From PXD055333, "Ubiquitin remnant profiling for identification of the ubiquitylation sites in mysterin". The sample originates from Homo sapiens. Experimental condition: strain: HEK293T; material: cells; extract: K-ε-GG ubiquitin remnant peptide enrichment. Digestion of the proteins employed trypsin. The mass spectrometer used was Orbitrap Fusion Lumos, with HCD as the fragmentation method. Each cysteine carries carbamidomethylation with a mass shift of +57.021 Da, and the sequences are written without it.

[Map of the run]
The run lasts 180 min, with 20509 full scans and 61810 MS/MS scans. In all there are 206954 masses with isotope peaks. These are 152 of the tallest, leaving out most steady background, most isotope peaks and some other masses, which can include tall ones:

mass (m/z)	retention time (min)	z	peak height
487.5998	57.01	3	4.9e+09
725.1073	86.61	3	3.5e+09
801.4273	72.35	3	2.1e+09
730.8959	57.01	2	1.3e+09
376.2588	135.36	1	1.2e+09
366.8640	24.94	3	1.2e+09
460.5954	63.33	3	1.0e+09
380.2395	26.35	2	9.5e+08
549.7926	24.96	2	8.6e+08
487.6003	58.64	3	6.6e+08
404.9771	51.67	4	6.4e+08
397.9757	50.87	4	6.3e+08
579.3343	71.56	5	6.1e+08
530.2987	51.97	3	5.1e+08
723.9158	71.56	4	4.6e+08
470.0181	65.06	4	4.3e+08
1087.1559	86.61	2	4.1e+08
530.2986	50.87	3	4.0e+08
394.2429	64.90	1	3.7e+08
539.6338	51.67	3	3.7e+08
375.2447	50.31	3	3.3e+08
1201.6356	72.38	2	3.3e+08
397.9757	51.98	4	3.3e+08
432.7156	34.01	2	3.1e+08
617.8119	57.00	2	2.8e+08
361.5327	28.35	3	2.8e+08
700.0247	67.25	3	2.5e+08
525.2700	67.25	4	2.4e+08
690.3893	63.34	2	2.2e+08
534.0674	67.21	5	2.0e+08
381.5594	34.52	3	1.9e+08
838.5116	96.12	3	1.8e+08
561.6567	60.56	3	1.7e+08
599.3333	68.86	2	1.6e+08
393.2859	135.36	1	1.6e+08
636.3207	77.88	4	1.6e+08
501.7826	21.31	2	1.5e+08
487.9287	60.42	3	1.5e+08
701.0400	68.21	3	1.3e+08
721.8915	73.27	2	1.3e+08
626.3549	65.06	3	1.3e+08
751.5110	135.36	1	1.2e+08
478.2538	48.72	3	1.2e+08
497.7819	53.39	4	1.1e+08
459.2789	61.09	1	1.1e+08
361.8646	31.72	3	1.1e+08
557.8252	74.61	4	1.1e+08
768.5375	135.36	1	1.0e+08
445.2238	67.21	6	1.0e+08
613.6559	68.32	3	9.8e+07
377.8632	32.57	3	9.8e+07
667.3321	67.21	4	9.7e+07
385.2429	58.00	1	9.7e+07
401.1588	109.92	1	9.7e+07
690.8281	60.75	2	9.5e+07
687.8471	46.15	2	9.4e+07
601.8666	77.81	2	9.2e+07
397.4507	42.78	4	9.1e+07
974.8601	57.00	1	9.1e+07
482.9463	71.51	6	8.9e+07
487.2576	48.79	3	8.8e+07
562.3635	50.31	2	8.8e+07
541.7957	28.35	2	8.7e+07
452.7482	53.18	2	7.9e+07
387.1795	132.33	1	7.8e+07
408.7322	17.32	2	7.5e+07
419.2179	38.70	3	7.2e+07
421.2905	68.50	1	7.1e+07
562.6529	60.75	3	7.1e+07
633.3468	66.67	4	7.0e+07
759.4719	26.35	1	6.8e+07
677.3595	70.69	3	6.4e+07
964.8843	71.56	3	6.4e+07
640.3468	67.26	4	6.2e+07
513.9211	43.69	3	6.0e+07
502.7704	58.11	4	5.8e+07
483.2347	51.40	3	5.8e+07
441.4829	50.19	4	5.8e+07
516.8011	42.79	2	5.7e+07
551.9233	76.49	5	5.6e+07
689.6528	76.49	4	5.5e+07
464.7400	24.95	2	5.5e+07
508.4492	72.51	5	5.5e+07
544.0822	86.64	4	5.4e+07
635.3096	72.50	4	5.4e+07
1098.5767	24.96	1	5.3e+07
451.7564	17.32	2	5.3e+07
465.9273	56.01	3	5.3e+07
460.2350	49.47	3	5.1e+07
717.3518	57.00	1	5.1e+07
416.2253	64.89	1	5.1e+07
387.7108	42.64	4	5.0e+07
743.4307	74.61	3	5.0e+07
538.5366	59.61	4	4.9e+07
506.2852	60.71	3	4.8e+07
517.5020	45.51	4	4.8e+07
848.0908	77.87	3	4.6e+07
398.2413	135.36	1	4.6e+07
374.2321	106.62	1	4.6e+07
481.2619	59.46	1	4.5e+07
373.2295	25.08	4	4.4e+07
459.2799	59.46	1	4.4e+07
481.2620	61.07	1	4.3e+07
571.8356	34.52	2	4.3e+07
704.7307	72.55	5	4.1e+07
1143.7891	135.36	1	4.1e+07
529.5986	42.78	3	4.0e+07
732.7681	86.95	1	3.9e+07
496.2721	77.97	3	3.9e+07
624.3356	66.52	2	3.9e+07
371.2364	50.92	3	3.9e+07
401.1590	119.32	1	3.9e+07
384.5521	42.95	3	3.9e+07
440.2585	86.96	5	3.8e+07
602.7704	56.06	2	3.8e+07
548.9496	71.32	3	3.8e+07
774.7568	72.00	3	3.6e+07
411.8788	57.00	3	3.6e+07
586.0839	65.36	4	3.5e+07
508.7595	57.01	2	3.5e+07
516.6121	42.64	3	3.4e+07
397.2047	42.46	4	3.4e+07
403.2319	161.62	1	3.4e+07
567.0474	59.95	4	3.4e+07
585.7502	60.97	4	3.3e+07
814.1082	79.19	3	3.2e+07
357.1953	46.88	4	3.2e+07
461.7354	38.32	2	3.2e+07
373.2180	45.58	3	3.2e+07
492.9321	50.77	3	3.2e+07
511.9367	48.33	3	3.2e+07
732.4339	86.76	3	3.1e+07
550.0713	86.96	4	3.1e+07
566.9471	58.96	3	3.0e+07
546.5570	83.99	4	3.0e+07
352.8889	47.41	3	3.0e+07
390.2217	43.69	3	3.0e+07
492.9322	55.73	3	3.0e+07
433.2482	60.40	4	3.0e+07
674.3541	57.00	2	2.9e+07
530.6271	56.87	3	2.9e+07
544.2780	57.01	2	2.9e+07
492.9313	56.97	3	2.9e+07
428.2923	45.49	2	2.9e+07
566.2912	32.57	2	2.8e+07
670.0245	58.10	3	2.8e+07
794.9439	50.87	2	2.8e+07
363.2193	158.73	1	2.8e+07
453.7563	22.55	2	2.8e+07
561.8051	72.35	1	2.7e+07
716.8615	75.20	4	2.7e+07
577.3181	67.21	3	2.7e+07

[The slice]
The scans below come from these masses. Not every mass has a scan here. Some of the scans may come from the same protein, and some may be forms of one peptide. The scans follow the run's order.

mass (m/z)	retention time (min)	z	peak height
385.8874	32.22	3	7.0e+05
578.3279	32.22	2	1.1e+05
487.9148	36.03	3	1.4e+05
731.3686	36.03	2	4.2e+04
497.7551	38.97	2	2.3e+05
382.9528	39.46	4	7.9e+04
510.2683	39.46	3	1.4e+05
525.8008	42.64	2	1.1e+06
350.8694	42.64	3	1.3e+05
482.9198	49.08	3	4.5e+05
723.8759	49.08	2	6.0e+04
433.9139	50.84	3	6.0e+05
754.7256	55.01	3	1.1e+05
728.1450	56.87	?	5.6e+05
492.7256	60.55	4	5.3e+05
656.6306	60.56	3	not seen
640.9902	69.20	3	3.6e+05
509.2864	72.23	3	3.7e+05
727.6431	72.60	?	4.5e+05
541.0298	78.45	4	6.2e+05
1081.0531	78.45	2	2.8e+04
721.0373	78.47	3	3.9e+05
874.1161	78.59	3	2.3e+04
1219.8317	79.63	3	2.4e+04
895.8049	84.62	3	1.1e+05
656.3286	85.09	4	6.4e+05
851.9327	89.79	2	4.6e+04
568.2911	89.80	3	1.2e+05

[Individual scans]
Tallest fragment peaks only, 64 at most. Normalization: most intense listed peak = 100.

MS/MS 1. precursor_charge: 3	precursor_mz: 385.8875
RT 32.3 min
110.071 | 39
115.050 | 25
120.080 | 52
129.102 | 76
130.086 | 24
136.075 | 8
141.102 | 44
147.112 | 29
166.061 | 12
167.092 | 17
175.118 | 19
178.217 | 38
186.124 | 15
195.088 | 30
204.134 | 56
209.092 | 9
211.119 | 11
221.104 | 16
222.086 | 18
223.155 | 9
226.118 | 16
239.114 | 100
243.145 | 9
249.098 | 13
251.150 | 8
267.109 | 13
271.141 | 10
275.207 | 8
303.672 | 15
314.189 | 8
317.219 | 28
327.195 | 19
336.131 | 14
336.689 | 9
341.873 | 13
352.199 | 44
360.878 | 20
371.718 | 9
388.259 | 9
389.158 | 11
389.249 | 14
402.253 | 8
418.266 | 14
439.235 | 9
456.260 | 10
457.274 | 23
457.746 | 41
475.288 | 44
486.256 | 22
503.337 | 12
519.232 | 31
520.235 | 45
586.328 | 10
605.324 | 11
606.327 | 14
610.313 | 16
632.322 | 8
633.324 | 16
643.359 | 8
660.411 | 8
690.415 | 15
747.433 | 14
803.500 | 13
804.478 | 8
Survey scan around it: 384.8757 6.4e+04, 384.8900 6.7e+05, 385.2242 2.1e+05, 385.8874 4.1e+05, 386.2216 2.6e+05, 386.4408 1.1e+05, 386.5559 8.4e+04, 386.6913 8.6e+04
Matches:
1. THISK[+114.0429]GTLGK 0.99
Protein: X-ray repair cross-complementing protein 6 (XRCC6, P12956)
Peak labels: 147.112 -> y(1)+; 204.134 -> y(2)+; 317.219 -> y(3)+; 418.266 -> y(4)+; 475.288 -> y(5)+; 239.114 -> b(2)+; 352.199 -> b(3)+; 439.235 -> b(4)+; 129.102 -> y(1)-H2O+; 130.086 -> y(1)-NH3+; 186.124 -> y(2)-H2O+; 457.274 -> y(5)-H2O+; 221.104 -> b(2)-H2O+; 211.119 -> a(2)+; 110.071 -> Imm-H

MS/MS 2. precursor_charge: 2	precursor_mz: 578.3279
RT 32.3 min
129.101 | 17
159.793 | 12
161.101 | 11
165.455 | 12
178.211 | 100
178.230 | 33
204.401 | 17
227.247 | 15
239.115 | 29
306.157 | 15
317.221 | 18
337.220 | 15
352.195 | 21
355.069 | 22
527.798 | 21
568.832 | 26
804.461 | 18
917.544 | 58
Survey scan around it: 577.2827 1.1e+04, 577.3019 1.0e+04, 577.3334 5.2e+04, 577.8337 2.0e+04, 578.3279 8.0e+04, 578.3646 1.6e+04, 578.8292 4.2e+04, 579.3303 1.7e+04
Same neutral mass as scan 1, at another charge and at about the same time. Shared peaks include that scan's b(2)+, b(3)+ and y(3)+.
Matches:
1. THISK[+114.0429]GTLGK 0.90
Protein: X-ray repair cross-complementing protein 6 (XRCC6, P12956)
Peak labels: 317.221 -> y(3)+; 804.461 -> y(7)+; 917.544 -> y(8)+; 527.798 -> y(9)++; 239.115 -> b(2)+; 352.195 -> b(3)+; 129.101 -> y(1)-H2O+

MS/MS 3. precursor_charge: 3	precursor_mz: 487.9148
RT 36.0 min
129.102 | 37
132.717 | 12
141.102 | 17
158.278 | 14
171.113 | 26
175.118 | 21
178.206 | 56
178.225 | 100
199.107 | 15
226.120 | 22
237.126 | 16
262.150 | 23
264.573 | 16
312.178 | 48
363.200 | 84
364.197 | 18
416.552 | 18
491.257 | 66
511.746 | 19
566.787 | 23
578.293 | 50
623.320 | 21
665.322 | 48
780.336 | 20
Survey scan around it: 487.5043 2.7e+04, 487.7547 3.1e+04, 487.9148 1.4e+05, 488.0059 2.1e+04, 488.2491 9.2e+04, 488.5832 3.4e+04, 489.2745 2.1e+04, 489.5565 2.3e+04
Matches:
1. TPQLK[+114.0429]DSSQTSR 0.99
Protein: La-related protein 1 (LARP1, Q6PKG0)
Peak labels: 175.118 -> y(1)+; 262.150 -> y(2)+; 363.200 -> y(3)+; 491.257 -> y(4)+; 578.293 -> y(5)+; 665.322 -> y(6)+; 511.746 -> y(8)++; 199.107 -> b(2)+; 237.126 -> y(4)-H2O++; 171.113 -> a(2)+; 226.120 -> internal-PQ

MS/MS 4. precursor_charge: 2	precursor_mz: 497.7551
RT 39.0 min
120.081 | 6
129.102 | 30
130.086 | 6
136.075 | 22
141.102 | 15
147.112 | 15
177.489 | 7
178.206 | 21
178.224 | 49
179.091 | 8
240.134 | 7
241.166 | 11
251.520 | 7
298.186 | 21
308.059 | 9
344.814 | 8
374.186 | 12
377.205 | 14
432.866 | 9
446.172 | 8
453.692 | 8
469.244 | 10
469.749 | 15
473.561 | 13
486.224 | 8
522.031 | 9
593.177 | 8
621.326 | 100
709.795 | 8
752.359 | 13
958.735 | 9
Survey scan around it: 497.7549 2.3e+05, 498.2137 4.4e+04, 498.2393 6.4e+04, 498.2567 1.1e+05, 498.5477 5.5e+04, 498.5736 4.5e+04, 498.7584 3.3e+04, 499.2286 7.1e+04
Matches:
1. K[+114.0429]MPFTEK 0.95
Protein: X-ray repair cross-complementing protein 6 (XRCC6, P12956)
Peak labels: 147.112 -> y(1)+; 377.205 -> y(3)+; 621.326 -> y(5)+; 752.359 -> y(6)+; 374.186 -> b(2)+; 129.102 -> y(1)-H2O+; 130.086 -> y(1)-NH3+; 120.081 -> Imm-F

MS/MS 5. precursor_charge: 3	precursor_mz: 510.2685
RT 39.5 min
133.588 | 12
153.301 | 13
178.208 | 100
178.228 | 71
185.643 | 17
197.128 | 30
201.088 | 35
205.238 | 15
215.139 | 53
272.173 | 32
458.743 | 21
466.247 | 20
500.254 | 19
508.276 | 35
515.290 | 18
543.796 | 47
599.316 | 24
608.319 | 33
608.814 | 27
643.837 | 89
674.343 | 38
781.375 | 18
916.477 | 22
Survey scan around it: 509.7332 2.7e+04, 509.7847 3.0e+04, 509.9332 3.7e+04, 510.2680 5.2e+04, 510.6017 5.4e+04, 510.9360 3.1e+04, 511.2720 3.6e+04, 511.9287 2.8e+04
Matches:
1. EIAEAVK[+114.0429]NCKPR 0.95
Protein: Methionine synthase (MTR, Q99707)
Peak labels: 272.173 -> y(2)+; 674.343 -> y(5)+; 916.477 -> y(6)+; 458.743 -> y(6)++; 508.276 -> y(7)++; 543.796 -> y(8)++; 608.319 -> y(9)++; 643.837 -> y(10)++; 599.316 -> y(9)-H2O++; 215.139 -> a(2)+; 201.088 -> internal-AE

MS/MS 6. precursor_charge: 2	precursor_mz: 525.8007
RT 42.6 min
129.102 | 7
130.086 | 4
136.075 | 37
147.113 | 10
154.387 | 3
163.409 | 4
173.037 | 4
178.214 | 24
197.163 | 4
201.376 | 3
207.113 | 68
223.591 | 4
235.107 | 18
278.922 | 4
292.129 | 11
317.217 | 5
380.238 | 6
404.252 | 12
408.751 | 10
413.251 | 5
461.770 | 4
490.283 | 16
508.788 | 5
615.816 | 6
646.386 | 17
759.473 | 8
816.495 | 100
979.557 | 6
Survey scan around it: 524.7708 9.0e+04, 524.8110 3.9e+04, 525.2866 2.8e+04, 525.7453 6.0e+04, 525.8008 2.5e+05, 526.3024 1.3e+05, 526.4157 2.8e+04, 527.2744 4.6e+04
Matches:
1. AYGLK[+114.0429]SGLK 0.99
Protein: X-ray repair cross-complementing protein 6 (XRCC6, P12956)
Peak labels: 147.113 -> y(1)+; 317.217 -> y(3)+; 404.252 -> y(4)+; 646.386 -> y(5)+; 759.473 -> y(6)+; 380.238 -> y(6)++; 816.495 -> y(7)+; 408.751 -> y(7)++; 979.557 -> y(8)+; 490.283 -> y(8)++; 235.107 -> b(2)+; 292.129 -> b(3)+; 129.102 -> y(1)-H2O+; 130.086 -> y(1)-NH3+; 207.113 -> a(2)+; 413.251 -> internal-GLK[+114.0429]; 136.075 -> Imm-Y

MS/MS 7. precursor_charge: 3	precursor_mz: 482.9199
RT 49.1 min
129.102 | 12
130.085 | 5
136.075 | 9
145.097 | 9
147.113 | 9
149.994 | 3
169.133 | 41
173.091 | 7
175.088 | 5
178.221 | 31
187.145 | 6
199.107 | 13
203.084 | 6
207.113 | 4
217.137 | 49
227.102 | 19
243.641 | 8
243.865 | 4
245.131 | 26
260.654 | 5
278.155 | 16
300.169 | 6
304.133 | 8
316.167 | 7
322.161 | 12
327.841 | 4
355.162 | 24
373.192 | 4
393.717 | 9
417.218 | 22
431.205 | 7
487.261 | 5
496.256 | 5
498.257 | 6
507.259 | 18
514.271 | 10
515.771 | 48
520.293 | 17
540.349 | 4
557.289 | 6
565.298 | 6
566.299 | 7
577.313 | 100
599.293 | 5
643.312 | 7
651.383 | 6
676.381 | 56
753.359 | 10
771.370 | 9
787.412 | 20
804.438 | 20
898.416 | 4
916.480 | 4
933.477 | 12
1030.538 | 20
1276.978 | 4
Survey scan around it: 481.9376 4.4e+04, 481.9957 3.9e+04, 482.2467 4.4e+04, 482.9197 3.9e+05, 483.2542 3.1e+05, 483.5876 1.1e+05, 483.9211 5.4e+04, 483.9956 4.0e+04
Matches:
1. IMATPEQVGK[+114.0429]MK 0.99
Protein: X-ray repair cross-complementing protein 6 (XRCC6, P12956)
Peak labels: 147.113 -> y(1)+; 278.155 -> y(2)+; 520.293 -> y(3)+; 260.654 -> y(3)++; 577.313 -> y(4)+; 676.381 -> y(5)+; 804.438 -> y(6)+; 933.477 -> y(7)+; 1030.538 -> y(8)+; 515.771 -> y(8)++; 566.299 -> y(9)++; 245.131 -> b(2)+; 316.167 -> b(3)+; 417.218 -> b(4)+; 514.271 -> b(5)+; 643.312 -> b(6)+; 771.370 -> b(7)+; 129.102 -> y(1)-H2O+; 130.085 -> y(1)-NH3+; 787.412 -> y(6)-NH3+; 507.259 -> y(8)-NH3++; 557.289 -> y(9)-H2O++; 496.256 -> b(5)-H2O+; 753.359 -> b(7)-H2O+; 217.137 -> a(2)+; 145.097 -> internal-AT-CO; 173.091 -> internal-AT; 175.088 -> internal-MA-CO; 199.107 -> internal-TP; 203.084 -> internal-MA; 227.102 -> internal-PE; 300.169 -> internal-GK[+114.0429]; 304.133 -> internal-MAT; 355.162 -> internal-PEQ; 431.205 -> internal-GK[+114.0429]M

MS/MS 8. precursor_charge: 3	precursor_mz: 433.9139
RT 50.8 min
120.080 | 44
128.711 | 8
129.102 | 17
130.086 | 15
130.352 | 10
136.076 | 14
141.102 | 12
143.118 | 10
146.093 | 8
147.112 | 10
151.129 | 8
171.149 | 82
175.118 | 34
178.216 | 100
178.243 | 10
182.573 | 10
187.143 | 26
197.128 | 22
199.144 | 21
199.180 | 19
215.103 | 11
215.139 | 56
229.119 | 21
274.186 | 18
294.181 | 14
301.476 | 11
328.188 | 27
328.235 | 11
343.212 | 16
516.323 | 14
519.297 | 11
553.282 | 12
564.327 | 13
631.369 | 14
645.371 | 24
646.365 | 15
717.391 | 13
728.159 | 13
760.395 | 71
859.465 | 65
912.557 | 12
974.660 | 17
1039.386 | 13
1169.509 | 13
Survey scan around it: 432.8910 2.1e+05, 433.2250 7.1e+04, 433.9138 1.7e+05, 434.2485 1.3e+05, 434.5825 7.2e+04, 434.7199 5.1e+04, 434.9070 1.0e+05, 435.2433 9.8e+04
Matches:
1. VVEIVDEK[+114.0429]VR 0.99
Protein: La-related protein 1 (LARP1, Q6PKG0)
Peak labels: 175.118 -> y(1)+; 274.186 -> y(2)+; 516.323 -> y(3)+; 645.371 -> y(4)+; 760.395 -> y(5)+; 859.465 -> y(6)+; 199.144 -> b(2)+; 328.188 -> b(3)+; 171.149 -> a(2)+

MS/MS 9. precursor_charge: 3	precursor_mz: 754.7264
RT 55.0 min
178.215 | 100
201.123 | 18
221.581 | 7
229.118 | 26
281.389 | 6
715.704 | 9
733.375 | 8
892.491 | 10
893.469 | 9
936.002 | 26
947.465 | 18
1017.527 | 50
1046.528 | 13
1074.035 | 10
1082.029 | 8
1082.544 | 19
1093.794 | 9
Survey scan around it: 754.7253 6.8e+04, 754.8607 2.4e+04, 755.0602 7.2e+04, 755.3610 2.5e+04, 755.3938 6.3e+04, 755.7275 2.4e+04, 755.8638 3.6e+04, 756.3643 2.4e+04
Matches:
1. VEYSEEELKTHISK[+114.0429]GTLGK 0.25
2. VEYSEEELK[+114.0429]THISKGTLGK 0.25
3. VEYSEEELKTHISKGTLGK[+114.0429] 0.10
4. other 0.40
Protein: X-ray repair cross-complementing protein 6 (XRCC6, P12956), if the peptide is right
Peak labels (best match): 892.491 -> y(15)++; 936.002 -> y(16)++; 1017.527 -> y(17)++; 1082.029 -> y(18)++; 229.118 -> b(2)+; 201.123 -> a(2)+

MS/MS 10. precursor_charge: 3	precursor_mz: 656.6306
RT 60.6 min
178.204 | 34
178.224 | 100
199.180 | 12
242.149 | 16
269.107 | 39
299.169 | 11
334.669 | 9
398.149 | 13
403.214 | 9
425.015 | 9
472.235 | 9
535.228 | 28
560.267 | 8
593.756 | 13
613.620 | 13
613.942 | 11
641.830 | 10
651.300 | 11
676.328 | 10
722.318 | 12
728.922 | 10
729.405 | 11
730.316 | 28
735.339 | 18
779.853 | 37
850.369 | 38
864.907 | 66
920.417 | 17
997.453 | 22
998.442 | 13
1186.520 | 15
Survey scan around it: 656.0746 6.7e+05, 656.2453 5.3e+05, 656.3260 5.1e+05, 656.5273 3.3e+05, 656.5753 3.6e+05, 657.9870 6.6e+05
Matches:
1. MHESMK[+114.0429]LFDSICNNK 0.90
Protein: Guanine nucleotide-binding protein G(i) subunit alpha-3 (GNAI3, P08754) (or a close relative)
Peak labels: 535.228 -> y(4)+; 735.339 -> y(6)+; 850.369 -> y(7)+; 997.453 -> y(8)+; 269.107 -> b(2)+; 398.149 -> b(3)+

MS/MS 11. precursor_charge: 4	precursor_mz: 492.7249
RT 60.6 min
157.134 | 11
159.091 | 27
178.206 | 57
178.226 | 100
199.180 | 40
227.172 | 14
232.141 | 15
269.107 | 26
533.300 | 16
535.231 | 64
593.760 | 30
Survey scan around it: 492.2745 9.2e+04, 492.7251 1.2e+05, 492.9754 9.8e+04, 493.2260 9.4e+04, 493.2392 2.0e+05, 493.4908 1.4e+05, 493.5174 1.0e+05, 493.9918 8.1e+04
Matches:
1. MHESMK[+114.0429]LFDSICNNK 0.60
2. other 0.40
Protein: Guanine nucleotide-binding protein G(i) subunit alpha-3 (GNAI3, P08754) (or a close relative), if the peptide is right
Peak labels: 535.231 -> y(4)+; 269.107 -> b(2)+

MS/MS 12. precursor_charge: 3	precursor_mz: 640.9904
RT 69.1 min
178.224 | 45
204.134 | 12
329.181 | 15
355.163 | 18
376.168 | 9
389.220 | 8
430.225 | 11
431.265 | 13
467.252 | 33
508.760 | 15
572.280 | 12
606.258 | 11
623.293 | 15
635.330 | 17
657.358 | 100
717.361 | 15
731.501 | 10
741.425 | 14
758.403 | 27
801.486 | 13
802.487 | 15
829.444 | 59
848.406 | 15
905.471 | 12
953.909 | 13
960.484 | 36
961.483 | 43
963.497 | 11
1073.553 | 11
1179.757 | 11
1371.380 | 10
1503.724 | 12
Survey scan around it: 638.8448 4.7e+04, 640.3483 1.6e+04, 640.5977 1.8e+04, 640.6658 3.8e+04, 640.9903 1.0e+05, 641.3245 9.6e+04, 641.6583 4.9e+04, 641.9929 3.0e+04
Matches:
1. MPFTEK[+114.0429]IMATPEQVGK 0.99
Protein: X-ray repair cross-complementing protein 6 (XRCC6, P12956)
Peak labels: 204.134 -> y(2)+; 431.265 -> y(4)+; 657.358 -> y(6)+; 329.181 -> y(6)++; 758.403 -> y(7)+; 829.444 -> y(8)+; 960.484 -> y(9)+; 1073.553 -> y(10)+; 376.168 -> b(3)+; 606.258 -> b(5)+; 848.406 -> b(6)+; 961.483 -> b(7)+; 355.163 -> internal-PEQ; 717.361 -> internal-PFTEK[+114.0429]

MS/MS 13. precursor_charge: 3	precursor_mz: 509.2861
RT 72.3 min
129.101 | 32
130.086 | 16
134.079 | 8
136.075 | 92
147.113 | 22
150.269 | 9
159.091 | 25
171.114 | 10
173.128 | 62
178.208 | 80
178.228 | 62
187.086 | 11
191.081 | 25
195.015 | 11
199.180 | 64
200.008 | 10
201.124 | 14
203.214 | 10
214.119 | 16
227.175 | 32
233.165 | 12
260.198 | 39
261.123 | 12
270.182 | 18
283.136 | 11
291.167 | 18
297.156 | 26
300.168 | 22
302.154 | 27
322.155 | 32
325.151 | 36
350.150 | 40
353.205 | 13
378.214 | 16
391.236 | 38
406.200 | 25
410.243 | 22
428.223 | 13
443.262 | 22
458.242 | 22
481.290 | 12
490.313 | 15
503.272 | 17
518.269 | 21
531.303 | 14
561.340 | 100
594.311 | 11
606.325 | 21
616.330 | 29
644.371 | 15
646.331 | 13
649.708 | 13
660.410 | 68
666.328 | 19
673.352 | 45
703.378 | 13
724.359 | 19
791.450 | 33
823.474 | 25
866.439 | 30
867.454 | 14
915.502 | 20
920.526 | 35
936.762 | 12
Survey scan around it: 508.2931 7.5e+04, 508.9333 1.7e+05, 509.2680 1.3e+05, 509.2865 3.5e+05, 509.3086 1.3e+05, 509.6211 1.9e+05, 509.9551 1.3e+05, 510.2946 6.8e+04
Matches:
1. SLK[+114.0429]YPYVAVMLK 0.99
Protein: COMM domain-containing protein 6 (COMMD6, Q7Z4G1)
Peak labels: 147.113 -> y(1)+; 260.198 -> y(2)+; 391.236 -> y(3)+; 561.340 -> y(5)+; 660.410 -> y(6)+; 823.474 -> y(7)+; 920.526 -> y(8)+; 201.124 -> b(2)+; 443.262 -> b(3)+; 606.325 -> b(4)+; 703.378 -> b(5)+; 866.439 -> b(6)+; 129.101 -> y(1)-H2O+; 130.086 -> y(1)-NH3+; 173.128 -> a(2)+; 270.182 -> internal-VAV; 302.154 -> internal-AVM; 666.328 -> internal-K[+114.0429]YPY; 136.075 -> Imm-Y

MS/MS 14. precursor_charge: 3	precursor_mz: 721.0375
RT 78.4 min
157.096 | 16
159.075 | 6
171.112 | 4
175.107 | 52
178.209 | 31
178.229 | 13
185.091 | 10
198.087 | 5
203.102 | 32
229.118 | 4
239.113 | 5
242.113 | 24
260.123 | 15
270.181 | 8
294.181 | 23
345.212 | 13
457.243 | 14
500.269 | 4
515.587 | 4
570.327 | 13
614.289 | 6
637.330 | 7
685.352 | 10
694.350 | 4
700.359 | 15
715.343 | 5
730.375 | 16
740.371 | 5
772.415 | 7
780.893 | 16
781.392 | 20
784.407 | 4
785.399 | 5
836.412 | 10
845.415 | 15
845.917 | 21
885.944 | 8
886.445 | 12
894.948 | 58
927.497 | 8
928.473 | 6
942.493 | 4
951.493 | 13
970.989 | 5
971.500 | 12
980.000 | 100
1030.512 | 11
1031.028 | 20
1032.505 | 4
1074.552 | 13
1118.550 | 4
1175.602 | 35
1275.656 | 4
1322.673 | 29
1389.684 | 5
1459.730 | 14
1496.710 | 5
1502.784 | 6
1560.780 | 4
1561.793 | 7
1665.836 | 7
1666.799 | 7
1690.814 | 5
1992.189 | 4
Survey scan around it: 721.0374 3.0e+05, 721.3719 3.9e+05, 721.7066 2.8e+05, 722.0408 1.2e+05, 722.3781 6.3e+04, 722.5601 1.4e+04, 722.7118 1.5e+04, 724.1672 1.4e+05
Matches:
1. TTGIVETHFTFK[+114.0429]DLYFK 0.99
Protein: Guanine nucleotide-binding protein G(i) subunit alpha-3 (GNAI3, P08754)
Peak labels: 294.181 -> y(2)+; 457.243 -> y(3)+; 570.327 -> y(4)+; 685.352 -> y(5)+; 927.497 -> y(6)+; 1074.552 -> y(7)+; 1175.602 -> y(8)+; 1322.673 -> y(9)+; 1459.730 -> y(10)+; 730.375 -> y(10)++; 1560.780 -> y(11)+; 780.893 -> y(11)++; 845.415 -> y(12)++; 894.948 -> y(13)++; 951.493 -> y(14)++; 980.000 -> y(15)++; 203.102 -> b(2)+; 260.123 -> b(3)+; 836.412 -> y(12)-H2O++; 885.944 -> y(13)-H2O++; 942.493 -> y(14)-H2O++; 970.989 -> y(15)-H2O++; 185.091 -> b(2)-H2O+; 242.113 -> b(3)-H2O+; 175.107 -> a(2)+; 159.075 -> internal-TG; 171.112 -> internal-GI; 229.118 -> internal-VE; 239.113 -> internal-TH; 270.181 -> internal-GIV; 781.392 -> y(11)++ 13C; 845.917 -> y(12)++ 13C; 886.445 -> y(13)-H2O++ 13C; 1561.793 -> y(11)+ 13C

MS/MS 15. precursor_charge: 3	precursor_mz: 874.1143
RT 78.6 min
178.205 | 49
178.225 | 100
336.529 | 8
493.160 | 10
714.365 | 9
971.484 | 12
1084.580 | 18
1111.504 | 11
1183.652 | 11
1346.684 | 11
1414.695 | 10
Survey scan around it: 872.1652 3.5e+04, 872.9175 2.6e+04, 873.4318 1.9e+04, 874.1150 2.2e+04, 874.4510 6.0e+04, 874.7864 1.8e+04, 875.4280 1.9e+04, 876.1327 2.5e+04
Matches:
1. DK[+114.0429]NSVNFKNIYVLQELDNPGAK 0.30
2. DKNSVNFK[+114.0429]NIYVLQELDNPGAK 0.30
3. other 0.40
Protein: X-ray repair cross-complementing protein 6 (XRCC6, P12956), if the peptide is right
Peak labels (best match): 714.365 -> y(7)+; 971.484 -> y(9)+; 1084.580 -> y(10)+; 1183.652 -> y(11)+; 1346.684 -> y(12)+

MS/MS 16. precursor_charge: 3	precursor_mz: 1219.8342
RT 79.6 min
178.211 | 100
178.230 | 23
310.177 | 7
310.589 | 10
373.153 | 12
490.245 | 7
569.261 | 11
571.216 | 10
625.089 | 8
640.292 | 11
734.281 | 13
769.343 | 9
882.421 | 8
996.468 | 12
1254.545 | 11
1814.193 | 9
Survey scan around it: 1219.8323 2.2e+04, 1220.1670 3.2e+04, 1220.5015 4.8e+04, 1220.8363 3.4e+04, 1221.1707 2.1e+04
Matches:
1. [+42.0106]-SGWESYYK[+114.0429]TEGDEEAEEEQEENLEASGDYK 0.90
Protein: X-ray repair cross-complementing protein 6 (XRCC6, P12956)
Peak labels: 310.177 -> y(2)+; 569.261 -> y(5)+; 640.292 -> y(6)+; 769.343 -> y(7)+; 882.421 -> y(8)+; 996.468 -> y(9)+; 1254.545 -> y(11)+; 373.153 -> b(3)+; 571.216 -> b(5)-H2O+; 734.281 -> b(6)-H2O+

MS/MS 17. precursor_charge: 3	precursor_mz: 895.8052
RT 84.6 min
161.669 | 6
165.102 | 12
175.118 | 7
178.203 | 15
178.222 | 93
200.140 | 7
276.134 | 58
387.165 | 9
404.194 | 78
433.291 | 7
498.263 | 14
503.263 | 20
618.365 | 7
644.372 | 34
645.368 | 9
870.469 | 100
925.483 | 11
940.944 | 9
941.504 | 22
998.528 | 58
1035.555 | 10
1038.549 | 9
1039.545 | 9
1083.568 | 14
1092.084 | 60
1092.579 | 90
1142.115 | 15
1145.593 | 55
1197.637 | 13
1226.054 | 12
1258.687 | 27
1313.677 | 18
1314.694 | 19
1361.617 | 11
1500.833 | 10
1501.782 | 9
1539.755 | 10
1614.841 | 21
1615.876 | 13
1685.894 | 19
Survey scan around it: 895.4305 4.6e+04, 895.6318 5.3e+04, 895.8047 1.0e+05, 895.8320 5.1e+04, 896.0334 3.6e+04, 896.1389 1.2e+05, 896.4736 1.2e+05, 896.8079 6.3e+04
Matches:
1. FQQVPTDALANK[+114.0429]LFGAPEPSTIAR 0.99
Protein: La-related protein 1 (LARP1, Q6PKG0)
Peak labels: 175.118 -> y(1)+; 644.372 -> y(6)+; 870.469 -> y(8)+; 941.504 -> y(9)+; 998.528 -> y(10)+; 1145.593 -> y(11)+; 1258.687 -> y(12)+; 1500.833 -> y(13)+; 1614.841 -> y(14)+; 1685.894 -> y(15)+; 1092.084 -> y(20)++; 276.134 -> b(2)+; 404.194 -> b(3)+; 503.263 -> b(4)+; 1083.568 -> y(20)-NH3++; 387.165 -> b(3)-NH3+; 1092.579 -> y(20)++ 13C

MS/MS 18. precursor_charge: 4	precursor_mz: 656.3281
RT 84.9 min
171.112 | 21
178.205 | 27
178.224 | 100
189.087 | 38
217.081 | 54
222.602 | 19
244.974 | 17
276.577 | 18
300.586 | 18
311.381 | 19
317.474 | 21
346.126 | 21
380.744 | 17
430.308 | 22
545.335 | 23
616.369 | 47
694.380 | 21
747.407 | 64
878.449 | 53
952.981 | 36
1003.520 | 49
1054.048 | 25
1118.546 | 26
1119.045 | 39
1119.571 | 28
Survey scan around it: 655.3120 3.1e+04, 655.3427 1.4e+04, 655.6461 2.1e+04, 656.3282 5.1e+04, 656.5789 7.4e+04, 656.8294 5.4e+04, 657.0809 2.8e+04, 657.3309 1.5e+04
Matches: none found

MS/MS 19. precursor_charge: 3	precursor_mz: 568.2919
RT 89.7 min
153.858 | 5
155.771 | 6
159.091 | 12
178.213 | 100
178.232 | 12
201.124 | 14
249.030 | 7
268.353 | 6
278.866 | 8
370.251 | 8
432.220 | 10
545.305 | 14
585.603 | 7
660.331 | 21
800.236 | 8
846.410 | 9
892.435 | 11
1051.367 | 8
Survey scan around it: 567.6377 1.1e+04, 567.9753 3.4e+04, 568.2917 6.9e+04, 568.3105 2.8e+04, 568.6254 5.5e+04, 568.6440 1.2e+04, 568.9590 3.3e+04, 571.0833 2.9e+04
Matches:
1. DLK[+114.0429]LCLWDLAEGR 0.90
Protein: Guanine nucleotide-binding protein subunit beta-like protein 1 (GNB1L, Q9BYB4)
Peak labels: 432.220 -> y(4)+; 545.305 -> y(5)+; 660.331 -> y(6)+; 846.410 -> y(7)+; 201.124 -> a(2)+; 159.091 -> Imm-W

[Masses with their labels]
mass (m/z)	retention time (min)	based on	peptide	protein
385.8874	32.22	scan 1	THISK[+114.0429]GTLGK	XRCC6
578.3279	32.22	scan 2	THISK[+114.0429]GTLGK	XRCC6
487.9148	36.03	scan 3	TPQLK[+114.0429]DSSQTSR	LARP1
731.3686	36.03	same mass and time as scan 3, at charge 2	TPQLK[+114.0429]DSSQTSR	LARP1
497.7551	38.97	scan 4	K[+114.0429]MPFTEK	XRCC6
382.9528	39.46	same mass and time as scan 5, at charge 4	EIAEAVK[+114.0429]NCKPR	MTR
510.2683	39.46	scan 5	EIAEAVK[+114.0429]NCKPR	MTR
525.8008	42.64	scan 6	AYGLK[+114.0429]SGLK	XRCC6
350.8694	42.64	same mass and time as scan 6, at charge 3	AYGLK[+114.0429]SGLK	XRCC6
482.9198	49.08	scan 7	IMATPEQVGK[+114.0429]MK	XRCC6
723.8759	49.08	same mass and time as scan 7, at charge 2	IMATPEQVGK[+114.0429]MK	XRCC6
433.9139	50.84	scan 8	VVEIVDEK[+114.0429]VR	LARP1
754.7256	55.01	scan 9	VEYSEEELKTHISK[+114.0429]GTLGK (only a guess)	XRCC6, if the peptide is right
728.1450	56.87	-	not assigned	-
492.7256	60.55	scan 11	MHESMK[+114.0429]LFDSICNNK (uncertain)	GNAI3 (or a close relative), if the peptide is right
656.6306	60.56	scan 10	MHESMK[+114.0429]LFDSICNNK	GNAI3 (or a close relative)
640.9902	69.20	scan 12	MPFTEK[+114.0429]IMATPEQVGK	XRCC6
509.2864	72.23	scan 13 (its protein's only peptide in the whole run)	SLK[+114.0429]YPYVAVMLK	COMMD6 (rests on one peptide)
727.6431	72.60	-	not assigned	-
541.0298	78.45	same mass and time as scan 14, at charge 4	TTGIVETHFTFK[+114.0429]DLYFK	GNAI3
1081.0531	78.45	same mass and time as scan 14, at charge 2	TTGIVETHFTFK[+114.0429]DLYFK	GNAI3
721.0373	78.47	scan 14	TTGIVETHFTFK[+114.0429]DLYFK	GNAI3
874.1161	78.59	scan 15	DK[+114.0429]NSVNFKNIYVLQELDNPGAK (only a guess)	XRCC6, if the peptide is right
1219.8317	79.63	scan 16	[+42.0106]-SGWESYYK[+114.0429]TEGDEEAEEEQEENLEASGDYK	XRCC6
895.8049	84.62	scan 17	FQQVPTDALANK[+114.0429]LFGAPEPSTIAR	LARP1
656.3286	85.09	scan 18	not assigned	-
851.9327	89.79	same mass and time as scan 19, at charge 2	DLK[+114.0429]LCLWDLAEGR	GNB1L
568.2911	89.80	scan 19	DLK[+114.0429]LCLWDLAEGR	GNB1L

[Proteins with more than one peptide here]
- Scans 1, 2, 4, 6, 7, 12 and 16: 6 peptides of X-ray repair cross-complementing protein 6 (XRCC6, P12956). These scans cover residues 2-31, 445-463, 566-575 and 587-595 of its 609 residues. Scans 9 and 15 may belong here too.
- Scans 3, 8 and 17: 3 peptides of La-related protein 1 (LARP1, Q6PKG0). These scans cover residues 466-475, 742-765 and 788-799 of its 1096 residues.
- Scans 10 and 14: 2 peptides of Guanine nucleotide-binding protein G(i) subunit alpha-3 (GNAI3, P08754). These scans cover residues 181-197 and 243-257 of its 354 residues. 1 of the peptides could also come from a close relative. Scan 11 may belong here too.